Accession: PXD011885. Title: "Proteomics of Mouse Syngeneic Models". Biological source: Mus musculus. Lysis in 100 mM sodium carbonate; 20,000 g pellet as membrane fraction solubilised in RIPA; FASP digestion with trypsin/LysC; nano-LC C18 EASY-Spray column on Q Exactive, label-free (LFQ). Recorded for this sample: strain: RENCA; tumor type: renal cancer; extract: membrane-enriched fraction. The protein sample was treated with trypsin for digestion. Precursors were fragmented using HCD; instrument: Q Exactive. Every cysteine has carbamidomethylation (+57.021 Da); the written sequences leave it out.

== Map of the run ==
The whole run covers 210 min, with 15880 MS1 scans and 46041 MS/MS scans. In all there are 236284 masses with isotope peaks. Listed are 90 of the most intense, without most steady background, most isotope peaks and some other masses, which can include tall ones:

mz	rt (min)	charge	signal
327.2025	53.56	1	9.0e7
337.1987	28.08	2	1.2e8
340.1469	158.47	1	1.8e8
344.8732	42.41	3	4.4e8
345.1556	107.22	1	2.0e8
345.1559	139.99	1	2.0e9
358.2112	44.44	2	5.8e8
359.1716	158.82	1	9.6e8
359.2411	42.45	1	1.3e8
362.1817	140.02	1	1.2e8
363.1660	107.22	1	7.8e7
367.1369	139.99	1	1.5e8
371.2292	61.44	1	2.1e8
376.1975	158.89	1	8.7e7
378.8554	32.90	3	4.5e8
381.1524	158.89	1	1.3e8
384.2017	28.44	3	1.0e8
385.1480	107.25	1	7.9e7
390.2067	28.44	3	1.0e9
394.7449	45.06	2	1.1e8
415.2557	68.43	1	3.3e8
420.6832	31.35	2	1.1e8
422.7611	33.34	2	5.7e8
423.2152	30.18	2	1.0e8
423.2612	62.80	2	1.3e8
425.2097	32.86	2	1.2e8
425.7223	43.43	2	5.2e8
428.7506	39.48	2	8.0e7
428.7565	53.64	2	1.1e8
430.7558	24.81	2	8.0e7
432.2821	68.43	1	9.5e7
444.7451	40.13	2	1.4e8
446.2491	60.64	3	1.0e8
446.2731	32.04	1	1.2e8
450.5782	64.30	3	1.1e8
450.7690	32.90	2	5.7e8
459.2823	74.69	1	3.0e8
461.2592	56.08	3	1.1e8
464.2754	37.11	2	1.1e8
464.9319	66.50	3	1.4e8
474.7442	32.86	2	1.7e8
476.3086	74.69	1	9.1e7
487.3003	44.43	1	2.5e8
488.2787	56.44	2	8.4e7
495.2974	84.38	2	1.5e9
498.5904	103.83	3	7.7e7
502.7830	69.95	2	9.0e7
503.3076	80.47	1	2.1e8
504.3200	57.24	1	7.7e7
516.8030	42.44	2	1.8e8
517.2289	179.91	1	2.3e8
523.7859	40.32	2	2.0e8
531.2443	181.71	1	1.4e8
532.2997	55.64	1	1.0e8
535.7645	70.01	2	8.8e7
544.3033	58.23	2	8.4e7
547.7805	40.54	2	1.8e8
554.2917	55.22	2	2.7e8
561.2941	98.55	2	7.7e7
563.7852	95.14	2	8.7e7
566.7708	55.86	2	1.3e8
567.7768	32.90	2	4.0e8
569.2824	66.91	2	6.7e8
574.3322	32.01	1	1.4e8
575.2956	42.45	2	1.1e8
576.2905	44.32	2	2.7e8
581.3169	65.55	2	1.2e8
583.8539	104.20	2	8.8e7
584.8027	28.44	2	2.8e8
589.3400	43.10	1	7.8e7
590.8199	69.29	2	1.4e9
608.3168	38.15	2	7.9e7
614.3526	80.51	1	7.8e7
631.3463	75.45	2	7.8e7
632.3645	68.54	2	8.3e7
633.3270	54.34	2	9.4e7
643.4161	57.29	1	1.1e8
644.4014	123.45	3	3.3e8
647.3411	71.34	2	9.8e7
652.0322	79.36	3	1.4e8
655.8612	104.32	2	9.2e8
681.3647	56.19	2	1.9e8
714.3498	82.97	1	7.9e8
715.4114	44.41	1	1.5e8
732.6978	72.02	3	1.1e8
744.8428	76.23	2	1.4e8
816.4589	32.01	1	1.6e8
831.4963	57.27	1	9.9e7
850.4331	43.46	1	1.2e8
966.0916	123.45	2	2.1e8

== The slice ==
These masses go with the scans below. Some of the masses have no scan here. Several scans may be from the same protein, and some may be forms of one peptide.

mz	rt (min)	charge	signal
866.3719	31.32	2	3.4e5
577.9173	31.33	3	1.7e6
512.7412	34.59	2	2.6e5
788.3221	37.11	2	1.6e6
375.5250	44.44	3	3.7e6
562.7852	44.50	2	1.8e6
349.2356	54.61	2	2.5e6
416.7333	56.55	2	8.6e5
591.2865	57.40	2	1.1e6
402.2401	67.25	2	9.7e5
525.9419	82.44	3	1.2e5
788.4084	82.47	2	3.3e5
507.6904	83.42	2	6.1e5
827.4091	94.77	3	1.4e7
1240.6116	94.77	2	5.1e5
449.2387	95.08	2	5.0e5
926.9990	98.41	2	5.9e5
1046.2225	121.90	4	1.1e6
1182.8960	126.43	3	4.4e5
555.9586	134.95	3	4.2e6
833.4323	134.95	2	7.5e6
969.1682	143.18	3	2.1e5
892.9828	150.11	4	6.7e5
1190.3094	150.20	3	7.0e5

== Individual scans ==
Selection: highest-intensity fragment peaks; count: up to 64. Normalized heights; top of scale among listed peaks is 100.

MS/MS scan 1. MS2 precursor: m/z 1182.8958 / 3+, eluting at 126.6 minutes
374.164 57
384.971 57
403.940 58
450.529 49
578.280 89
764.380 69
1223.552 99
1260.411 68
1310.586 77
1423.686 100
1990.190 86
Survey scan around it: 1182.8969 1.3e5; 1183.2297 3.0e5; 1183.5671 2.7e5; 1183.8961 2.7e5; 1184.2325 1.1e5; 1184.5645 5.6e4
Potential peptides:
  SNLDPSNVDSLFYAAQSSQVLSGCEISVSNETK (60%)
  something unlisted (40%)
Peak labels: 578.280 y5, 764.380 y7, 1223.552 y11, 1310.586 y12, 1423.686 y13

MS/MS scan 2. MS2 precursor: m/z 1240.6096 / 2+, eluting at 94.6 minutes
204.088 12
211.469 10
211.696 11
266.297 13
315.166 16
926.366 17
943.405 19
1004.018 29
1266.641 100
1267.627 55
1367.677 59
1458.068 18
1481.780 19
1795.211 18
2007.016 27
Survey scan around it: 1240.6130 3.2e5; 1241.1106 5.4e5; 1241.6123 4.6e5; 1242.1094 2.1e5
Potential peptides:
  NSLCPSGGNILTPLLQQDCHQK (60%)
  something unlisted (40%)
Peak labels: 943.405 y7, 1266.641 y10, 1367.677 y11, 315.166 b3, 926.366 y7-17

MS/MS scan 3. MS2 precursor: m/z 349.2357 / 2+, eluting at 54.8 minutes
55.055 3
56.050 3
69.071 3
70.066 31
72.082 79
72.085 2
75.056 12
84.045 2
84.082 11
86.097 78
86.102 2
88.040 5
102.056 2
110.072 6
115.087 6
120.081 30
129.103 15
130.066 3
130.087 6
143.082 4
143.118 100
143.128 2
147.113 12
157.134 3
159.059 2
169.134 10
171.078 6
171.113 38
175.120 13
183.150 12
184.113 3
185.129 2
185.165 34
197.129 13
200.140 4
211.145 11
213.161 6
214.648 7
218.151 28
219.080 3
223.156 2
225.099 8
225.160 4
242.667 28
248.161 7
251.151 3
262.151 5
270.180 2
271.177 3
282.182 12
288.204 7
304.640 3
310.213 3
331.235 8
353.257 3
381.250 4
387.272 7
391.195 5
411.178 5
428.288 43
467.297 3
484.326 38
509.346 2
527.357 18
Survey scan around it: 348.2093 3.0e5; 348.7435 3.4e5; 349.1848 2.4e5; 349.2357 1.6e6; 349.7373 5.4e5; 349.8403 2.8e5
Potential peptides:
  GIVPLAK (70%)
  something unlisted (30%)
Peak labels: 147.113 y1, 218.151 y2, 331.235 y3, 428.288 y4, 214.648 y4^2, 527.357 y5, 171.113 b2, 270.180 b3, 129.103 y1-18, 130.087 y1-17, 200.140 y2-18, 143.118 a2, 157.134 internal LA-28, 169.134 internal VP-28, 183.150 internal PL-28, 185.129 internal LA, 185.165 internal IV-28, 197.129 internal VP, 211.145 internal PL, 213.161 internal IV, 282.182 internal PLA, 310.213 internal IVP, 381.250 internal VPLA, 70.066 immonium P, 72.082 immonium V, 84.082 immonium K-17, 86.097 immonium L/I

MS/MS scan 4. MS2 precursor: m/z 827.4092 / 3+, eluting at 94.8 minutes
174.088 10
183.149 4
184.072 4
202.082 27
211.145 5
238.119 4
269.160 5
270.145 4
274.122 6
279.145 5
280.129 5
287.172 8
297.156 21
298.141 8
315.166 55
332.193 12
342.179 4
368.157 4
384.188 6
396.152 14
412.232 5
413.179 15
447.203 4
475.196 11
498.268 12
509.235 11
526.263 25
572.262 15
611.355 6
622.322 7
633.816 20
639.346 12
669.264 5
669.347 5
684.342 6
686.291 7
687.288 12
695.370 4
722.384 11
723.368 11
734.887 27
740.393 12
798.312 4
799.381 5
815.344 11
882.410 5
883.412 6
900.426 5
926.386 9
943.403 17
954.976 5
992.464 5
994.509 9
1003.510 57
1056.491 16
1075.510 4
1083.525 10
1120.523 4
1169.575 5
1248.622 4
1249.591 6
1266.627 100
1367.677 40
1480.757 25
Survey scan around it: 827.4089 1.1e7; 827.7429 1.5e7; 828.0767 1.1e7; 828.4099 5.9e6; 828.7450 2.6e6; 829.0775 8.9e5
Potential peptides:
  NSLCPSGGNILTPLLQQDCHQK (99%)
Peak labels: 412.232 y3, 572.262 y4, 687.288 y5, 815.344 y6, 943.403 y7, 1056.491 y8, 1169.575 y9, 1266.627 y10, 633.816 y10^2, 1367.677 y11, 684.342 y11^2, 1480.757 y12, 954.976 y17^2, 1003.510 y18^2, 1083.525 y19^2, 202.082 b2, 315.166 b3, 475.196 b4, 926.386 y7-17, 1248.622 y10-18, 1249.591 y10-17, 994.509 y18-18^2, 184.072 b2-18, 297.156 b3-18, 298.141 b3-17, 174.088 a2, 287.172 a3, 447.203 a4, 183.149 internal PL-28, 211.145 internal PL, 274.122 internal LC, 342.179 internal GGNI, 413.179 internal PSGGN, 526.263 internal PSGGNI, 695.370 internal PLLQQD

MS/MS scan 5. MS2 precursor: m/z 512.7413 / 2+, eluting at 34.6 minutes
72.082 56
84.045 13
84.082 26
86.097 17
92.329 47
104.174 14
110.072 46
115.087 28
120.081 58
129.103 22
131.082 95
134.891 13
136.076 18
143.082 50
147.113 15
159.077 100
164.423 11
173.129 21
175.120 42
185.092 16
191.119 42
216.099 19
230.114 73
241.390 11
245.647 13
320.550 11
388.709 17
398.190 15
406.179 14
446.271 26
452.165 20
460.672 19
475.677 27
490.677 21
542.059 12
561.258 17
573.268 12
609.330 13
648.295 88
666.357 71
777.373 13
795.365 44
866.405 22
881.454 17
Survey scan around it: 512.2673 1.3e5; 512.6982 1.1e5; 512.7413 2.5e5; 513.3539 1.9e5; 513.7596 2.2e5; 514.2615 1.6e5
Potential peptides:
  SAAFSEEQR (99%)
Peak labels: 175.120 y1, 561.258 y4, 648.295 y5, 795.365 y6, 398.190 y6^2, 866.405 y7, 159.077 b2, 230.114 b3, 131.082 a2, 115.087 internal AA-28, 143.082 internal AA, 84.045 immonium E-18, 120.081 immonium F

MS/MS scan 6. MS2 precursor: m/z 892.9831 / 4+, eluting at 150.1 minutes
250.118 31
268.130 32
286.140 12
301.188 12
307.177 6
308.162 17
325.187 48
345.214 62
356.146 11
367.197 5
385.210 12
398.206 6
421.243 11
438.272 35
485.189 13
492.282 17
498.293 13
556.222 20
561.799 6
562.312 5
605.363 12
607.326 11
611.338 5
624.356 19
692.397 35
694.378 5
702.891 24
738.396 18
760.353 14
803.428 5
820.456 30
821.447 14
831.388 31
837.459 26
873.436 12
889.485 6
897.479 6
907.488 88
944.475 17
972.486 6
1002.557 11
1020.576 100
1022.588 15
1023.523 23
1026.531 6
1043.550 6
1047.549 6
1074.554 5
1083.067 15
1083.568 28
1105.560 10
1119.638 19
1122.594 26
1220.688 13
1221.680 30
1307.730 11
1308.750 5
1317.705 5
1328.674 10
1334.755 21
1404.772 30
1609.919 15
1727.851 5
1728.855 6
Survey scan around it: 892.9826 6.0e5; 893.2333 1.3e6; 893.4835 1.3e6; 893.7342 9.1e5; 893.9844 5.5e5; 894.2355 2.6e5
Potential peptides:
  NPILWNVADVVIKFPEEEAPSTVLSQSLFTPK (99%)
Peak labels: 345.214 y3, 492.282 y4, 605.363 y5, 692.397 y6, 820.456 y7, 907.488 y8, 1020.576 y9, 1119.638 y10, 1220.688 y11, 1307.730 y12, 1404.772 y13, 702.891 y13^2, 325.187 b3, 438.272 b4, 624.356 b5, 738.396 b6, 837.459 b7, 1023.523 b9, 1122.594 b10, 1221.680 b11, 1334.755 b12, 1609.919 b14, 1047.549 b18^2, 1083.067 b19^2, 803.428 y7-17, 889.485 y8-18, 1002.557 y9-18, 694.378 y13-17^2, 307.177 b3-18, 308.162 b3-17, 421.243 b4-17, 607.326 b5-17, 1105.560 b10-17, 1317.705 b12-17, 1074.554 b19-17^2, 286.140 internal VAD, 356.146 internal PEE, 385.210 internal VADV, 485.189 internal PEEE, 498.293 internal PSTVL, 556.222 internal PEEEA, 1083.568 b19^2 iso1

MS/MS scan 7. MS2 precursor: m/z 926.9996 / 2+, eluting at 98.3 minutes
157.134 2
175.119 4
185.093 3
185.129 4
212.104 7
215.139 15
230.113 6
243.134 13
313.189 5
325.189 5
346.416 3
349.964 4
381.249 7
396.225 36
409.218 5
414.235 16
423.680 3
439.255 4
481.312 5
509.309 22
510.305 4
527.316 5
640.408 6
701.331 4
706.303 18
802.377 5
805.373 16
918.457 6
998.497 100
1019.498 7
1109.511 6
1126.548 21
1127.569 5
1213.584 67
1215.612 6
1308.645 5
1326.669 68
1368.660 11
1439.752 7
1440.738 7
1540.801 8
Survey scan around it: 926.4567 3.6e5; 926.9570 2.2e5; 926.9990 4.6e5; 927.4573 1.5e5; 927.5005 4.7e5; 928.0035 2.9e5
Potential peptides:
  ALQTILSQPVTYEAYR (99%)
Peak labels: 175.119 y1, 409.218 y3, 701.331 y5, 802.377 y6, 998.497 y8, 1126.548 y9, 1213.584 y10, 1326.669 y11, 1439.752 y12, 1540.801 y13, 185.129 b2, 313.189 b3, 414.235 b4, 527.316 b5, 640.408 b6, 1308.645 y11-18, 396.225 b4-18, 509.309 b5-18, 157.134 a2, 212.104 internal QT-18, 215.139 internal TI, 230.113 internal QT, 325.189 internal QPV
Apparently also in the isolation window: ELLESNFTLVGDDGTNK [z=2] - 243.134 b2, 706.303 y7, 805.373 y8, 918.457 y9, 1019.498 y10

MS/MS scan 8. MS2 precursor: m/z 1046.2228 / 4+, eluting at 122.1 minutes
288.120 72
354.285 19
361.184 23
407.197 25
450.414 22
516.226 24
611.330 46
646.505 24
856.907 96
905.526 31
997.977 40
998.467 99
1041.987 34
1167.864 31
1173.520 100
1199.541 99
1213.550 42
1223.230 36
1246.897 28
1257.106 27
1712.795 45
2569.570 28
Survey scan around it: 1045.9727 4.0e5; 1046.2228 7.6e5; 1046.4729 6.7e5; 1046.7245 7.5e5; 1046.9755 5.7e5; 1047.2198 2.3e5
Potential peptides:
  EVSEAFTSTGFDCHTSPVFSPAN[Deamidated]PESSIEDCLAHLGER (30%)
  EVSEAFTSTGFDCHTSPVFSPANPESSIEDCLAHLGER as its M+1 isotope (25%)
  something unlisted (45%)
A deamidated peptide is hard to tell from a heavier isotope of the unmodified one.
Peak labels (best match): 361.184 y3, 611.330 y5, 1199.541 y10, 1712.795 y15, 856.907 y15^2, 998.467 y18^2, 1041.987 y19^2, 1213.550 y22^2, 1257.106 y23^2, 516.226 b5, 288.120 internal SEA, 407.197 internal AFTS

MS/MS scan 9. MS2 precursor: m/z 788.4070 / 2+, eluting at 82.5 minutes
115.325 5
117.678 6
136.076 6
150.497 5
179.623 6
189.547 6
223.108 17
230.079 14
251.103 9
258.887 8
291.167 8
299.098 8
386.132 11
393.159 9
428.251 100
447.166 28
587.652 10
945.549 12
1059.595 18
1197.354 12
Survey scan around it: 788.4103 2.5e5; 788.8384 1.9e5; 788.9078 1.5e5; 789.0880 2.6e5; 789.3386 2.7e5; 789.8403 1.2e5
Potential peptides:
  NDSSLNLIYQPPSK (90%)
Peak labels: 428.251 y4, 945.549 y8, 1059.595 y9, 230.079 b2, 299.098 b3-18, 386.132 b4-18, 136.076 immonium Y

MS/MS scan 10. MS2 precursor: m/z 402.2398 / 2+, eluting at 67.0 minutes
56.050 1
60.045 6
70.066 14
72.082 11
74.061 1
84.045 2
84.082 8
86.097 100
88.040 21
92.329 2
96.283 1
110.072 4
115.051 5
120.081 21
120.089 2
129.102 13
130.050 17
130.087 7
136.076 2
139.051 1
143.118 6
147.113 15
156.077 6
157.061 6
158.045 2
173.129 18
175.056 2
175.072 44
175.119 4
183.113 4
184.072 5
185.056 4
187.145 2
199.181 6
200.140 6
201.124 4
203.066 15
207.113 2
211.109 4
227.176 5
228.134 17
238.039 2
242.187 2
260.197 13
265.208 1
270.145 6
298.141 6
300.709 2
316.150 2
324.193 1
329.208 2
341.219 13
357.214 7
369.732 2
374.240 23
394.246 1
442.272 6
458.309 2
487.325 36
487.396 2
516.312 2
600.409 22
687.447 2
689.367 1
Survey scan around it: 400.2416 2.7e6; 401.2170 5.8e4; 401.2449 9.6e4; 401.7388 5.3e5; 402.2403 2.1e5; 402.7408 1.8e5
Potential peptides: unidentified

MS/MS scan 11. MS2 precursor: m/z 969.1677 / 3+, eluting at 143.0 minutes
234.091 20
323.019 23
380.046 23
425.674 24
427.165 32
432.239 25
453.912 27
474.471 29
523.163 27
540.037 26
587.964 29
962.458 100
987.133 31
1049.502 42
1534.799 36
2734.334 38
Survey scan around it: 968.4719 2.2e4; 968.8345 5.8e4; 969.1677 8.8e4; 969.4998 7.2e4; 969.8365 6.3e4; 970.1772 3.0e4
Potential peptides:
  GIINSILAQSCTEILELSPSSVCVGEK as its M+1 isotope (60%)
  something unlisted (40%)
Peak labels: 432.239 y4, 962.458 y9, 1049.502 y10, 2734.334 y25

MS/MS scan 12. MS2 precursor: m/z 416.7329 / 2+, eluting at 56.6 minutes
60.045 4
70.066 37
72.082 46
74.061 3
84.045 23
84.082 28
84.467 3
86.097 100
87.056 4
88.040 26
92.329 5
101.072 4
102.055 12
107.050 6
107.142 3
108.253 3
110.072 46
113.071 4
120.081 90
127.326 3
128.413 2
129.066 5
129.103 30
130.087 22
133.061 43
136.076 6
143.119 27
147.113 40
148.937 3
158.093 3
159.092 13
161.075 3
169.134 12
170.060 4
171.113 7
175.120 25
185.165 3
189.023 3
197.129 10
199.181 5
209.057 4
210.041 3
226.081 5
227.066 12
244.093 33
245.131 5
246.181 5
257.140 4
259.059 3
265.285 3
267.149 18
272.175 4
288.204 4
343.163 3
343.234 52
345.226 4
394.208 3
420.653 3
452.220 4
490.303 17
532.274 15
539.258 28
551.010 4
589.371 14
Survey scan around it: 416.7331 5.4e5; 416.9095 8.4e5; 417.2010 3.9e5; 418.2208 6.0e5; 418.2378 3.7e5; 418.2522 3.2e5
Potential peptides:
  DQVFPVK (99%)
Peak labels: 147.113 y1, 246.181 y2, 343.234 y3, 490.303 y4, 589.371 y5, 244.093 b2, 343.163 b3, 129.103 y1-18, 130.087 y1-17, 226.081 b2-18, 227.066 b2-17, 88.040 a1, 169.134 internal PV-28, 197.129 internal PV, 245.131 internal FP, 70.066 immonium P, 72.082 immonium V, 84.045 immonium Q-17, 84.082 immonium K-17, 101.072 immonium Q, 120.081 immonium F

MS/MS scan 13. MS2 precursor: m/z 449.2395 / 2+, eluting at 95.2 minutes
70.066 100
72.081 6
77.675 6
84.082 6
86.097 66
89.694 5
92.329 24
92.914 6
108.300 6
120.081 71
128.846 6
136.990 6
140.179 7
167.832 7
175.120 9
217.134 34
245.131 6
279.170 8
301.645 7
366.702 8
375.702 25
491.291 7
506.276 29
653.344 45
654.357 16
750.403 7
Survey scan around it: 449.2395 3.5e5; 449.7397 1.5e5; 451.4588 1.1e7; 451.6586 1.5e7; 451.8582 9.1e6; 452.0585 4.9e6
Potential peptides:
  FPFSLMR (95%)
Peak labels: 175.120 y1, 506.276 y4, 653.344 y5, 750.403 y6, 375.702 y6^2, 245.131 b2, 366.702 y6-18^2, 217.134 a2, 70.066 immonium P, 86.097 immonium L/I, 120.081 immonium F

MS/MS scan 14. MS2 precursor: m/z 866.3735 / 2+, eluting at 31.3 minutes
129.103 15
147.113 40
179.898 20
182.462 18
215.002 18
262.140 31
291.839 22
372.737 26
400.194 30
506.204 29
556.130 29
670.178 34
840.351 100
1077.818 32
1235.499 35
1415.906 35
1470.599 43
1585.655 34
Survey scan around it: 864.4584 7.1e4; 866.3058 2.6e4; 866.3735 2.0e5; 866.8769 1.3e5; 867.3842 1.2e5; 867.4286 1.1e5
Potential peptides:
  RENPPVEDSSDEDDK (90%)
Peak labels: 147.113 y1, 262.140 y2, 506.204 y4, 1235.499 y11, 400.194 b3, 1470.599 b13, 129.103 y1-18

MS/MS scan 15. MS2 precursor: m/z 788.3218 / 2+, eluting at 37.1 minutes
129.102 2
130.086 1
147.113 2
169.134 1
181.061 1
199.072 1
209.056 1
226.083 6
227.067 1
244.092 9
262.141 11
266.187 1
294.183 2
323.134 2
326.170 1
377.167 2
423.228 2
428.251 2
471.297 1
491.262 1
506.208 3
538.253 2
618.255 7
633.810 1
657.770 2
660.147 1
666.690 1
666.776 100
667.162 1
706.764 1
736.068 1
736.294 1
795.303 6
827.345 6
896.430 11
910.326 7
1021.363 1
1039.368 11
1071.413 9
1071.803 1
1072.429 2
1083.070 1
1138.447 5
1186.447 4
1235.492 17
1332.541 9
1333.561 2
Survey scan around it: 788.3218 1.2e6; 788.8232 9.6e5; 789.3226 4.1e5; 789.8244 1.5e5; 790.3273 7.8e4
Compared with scan 14, the neutral mass is about 156.10 Da lighter. Recurring here: that scan's y1, y2, y4 and y11. Shifted by that mass: scan 14's b3 to 244.092 (b2 here).
Potential peptides:
  ENPPVEDSSDEDDK (99%)
Peak labels: 147.113 y1, 262.141 y2, 377.167 y3, 506.208 y4, 795.303 y7, 910.326 y8, 1039.368 y9, 1138.447 y10, 1235.492 y11, 618.255 y11^2, 1332.541 y12, 666.776 y12^2, 244.092 b2, 129.102 y1-18, 130.086 y1-17, 1021.363 y9-18, 657.770 y12-18^2, 226.083 b2-18, 227.067 b2-17, 323.134 b3-18, 294.183 internal PPV, 326.170 internal PVE, 538.253 internal PPVED

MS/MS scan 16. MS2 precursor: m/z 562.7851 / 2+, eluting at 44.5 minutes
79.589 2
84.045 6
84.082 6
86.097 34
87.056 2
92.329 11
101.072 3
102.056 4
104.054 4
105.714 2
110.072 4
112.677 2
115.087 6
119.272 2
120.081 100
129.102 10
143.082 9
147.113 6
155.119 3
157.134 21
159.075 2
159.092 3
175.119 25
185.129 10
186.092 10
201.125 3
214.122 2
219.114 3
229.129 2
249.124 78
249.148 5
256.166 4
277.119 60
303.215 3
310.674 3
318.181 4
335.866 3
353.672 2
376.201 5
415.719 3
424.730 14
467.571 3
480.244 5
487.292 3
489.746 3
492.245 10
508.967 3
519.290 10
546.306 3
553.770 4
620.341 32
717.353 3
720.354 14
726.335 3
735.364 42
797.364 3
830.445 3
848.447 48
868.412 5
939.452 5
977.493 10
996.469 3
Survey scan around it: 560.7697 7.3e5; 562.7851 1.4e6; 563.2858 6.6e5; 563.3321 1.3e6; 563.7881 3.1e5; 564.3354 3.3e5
Potential peptides:
  FELDTSERK (99%)
Peak labels: 147.113 y1, 303.215 y2, 519.290 y4, 620.341 y5, 310.674 y5^2, 735.364 y6, 848.447 y7, 424.730 y7^2, 977.493 y8, 277.119 b2, 129.102 y1-18, 717.353 y6-18, 830.445 y7-18, 415.719 y7-18^2, 480.244 y8-18^2, 249.124 a2, 84.045 immonium E-18, 84.082 immonium K-17, 86.097 immonium L/I, 102.056 immonium E, 120.081 immonium F

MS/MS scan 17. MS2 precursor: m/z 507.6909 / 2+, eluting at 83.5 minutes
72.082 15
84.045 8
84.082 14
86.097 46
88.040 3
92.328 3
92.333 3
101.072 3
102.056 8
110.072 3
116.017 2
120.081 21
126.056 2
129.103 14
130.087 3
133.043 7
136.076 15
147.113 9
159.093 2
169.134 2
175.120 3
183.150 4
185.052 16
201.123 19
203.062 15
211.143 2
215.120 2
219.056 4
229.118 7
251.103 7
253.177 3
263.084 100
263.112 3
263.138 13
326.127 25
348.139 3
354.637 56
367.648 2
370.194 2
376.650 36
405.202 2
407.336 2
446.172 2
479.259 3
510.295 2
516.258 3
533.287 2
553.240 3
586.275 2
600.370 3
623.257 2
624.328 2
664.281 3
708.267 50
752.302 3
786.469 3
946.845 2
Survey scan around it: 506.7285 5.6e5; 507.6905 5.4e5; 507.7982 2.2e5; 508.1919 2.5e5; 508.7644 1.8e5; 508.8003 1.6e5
Potential peptides: no confident match

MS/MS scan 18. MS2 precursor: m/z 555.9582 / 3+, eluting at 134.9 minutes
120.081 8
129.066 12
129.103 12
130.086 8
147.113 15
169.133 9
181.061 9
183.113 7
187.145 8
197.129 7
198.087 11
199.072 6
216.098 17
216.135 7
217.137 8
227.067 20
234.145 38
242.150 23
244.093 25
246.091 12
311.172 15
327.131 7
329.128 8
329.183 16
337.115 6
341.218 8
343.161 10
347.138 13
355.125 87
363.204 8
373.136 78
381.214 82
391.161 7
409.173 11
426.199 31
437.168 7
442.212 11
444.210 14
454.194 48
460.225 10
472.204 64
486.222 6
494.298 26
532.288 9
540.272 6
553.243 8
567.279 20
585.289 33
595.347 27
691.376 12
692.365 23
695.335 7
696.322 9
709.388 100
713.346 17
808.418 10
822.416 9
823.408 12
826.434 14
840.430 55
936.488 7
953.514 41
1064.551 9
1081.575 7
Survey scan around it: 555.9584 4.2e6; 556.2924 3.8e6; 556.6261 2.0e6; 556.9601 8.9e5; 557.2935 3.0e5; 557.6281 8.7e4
Potential peptides:
  EDQVIQLMNTIFSK (99%)
Peak labels: 147.113 y1, 234.145 y2, 381.214 y3, 494.298 y4, 595.347 y5, 709.388 y6, 840.430 y7, 953.514 y8, 1081.575 y9, 373.136 b3, 472.204 b4, 585.289 b5, 713.346 b6, 826.434 b7, 129.103 y1-18, 130.086 y1-17, 216.135 y2-18, 363.204 y3-18, 691.376 y6-18, 692.365 y6-17, 822.416 y7-18, 823.408 y7-17, 936.488 y8-17, 1064.551 y9-17, 532.288 y9-18^2, 227.067 b2-18, 355.125 b3-18, 454.194 b4-18, 567.279 b5-18, 695.335 b6-18, 696.322 b6-17, 808.418 b7-18, 444.210 a4, 198.087 internal NT-18, 216.098 internal NT, 242.150 internal IQ, 244.093 internal DQ, 246.091 internal MN, 311.172 internal NTI-18, 329.128 internal MNT-18, 329.183 internal NTI, 341.218 internal QVI, 343.161 internal DQV, 347.138 internal MNT, 460.225 internal LMNT, 120.081 immonium F

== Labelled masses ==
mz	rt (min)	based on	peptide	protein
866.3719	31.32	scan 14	RENPPVEDSSDEDDK	Stt3b
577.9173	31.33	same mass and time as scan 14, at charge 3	RENPPVEDSSDEDDK	Stt3b
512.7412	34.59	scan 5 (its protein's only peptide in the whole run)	SAAFSEEQR	Pex26 (rests on one peptide)
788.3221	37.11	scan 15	ENPPVEDSSDEDDK	Stt3b
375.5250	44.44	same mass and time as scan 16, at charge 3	FELDTSERK	Rpn2
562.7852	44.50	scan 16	FELDTSERK	Rpn2
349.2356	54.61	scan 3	GIVPLAK (uncertain)	Pdia3, if the peptide is right
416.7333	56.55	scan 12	DQVFPVK	Antxr2
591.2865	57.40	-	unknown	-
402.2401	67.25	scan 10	unknown	-
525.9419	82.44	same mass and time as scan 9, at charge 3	NDSSLNLIYQPPSK	Pex2
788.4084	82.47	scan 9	NDSSLNLIYQPPSK	Pex2
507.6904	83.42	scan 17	unknown	-
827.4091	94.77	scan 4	NSLCPSGGNILTPLLQQDCHQK	Cd81
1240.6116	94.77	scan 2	NSLCPSGGNILTPLLQQDCHQK (uncertain)	Cd81, if the peptide is right
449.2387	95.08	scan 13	FPFSLMR	Rhbdd2
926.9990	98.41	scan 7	ALQTILSQPVTYEAYR	Bcl2l13
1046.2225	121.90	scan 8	EVSEAFTSTGFDCHTSPVFSPAN[Deamidated]PESSIEDCLAHLGER (only a guess)	Bcl2l13, if the peptide is right
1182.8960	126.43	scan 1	SNLDPSNVDSLFYAAQSSQVLSGCEISVSNETK (uncertain)	Rpn2, if the peptide is right
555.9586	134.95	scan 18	EDQVIQLMNTIFSK	Rpn2
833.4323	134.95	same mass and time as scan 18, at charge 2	EDQVIQLMNTIFSK	Rpn2
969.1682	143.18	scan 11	GIINSILAQSCTEILELSPSSVCVGEK as its M+1 isotope (uncertain)	Antxr2, if the peptide is right
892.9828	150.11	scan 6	NPILWNVADVVIKFPEEEAPSTVLSQSLFTPK	Rpn2
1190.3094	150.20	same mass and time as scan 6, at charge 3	NPILWNVADVVIKFPEEEAPSTVLSQSLFTPK	Rpn2

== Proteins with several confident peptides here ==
- Scans 6, 16 and 18: 3 peptides of Dolichyl-diphosphooligosaccharide--protein glycosyltransferase subunit 2 (Rpn2, Q9DBG6). These scans cover residues 230-243, 461-469 and 492-523 of its 631 residues. Scan 1 may belong here too.
- Scans 14 and 15: 2 peptides of Dolichyl-diphosphooligosaccharide--protein glycosyltransferase subunit STT3B (Stt3b, Q3TDQ1). These scans cover residues 487-501 of its 823 residues.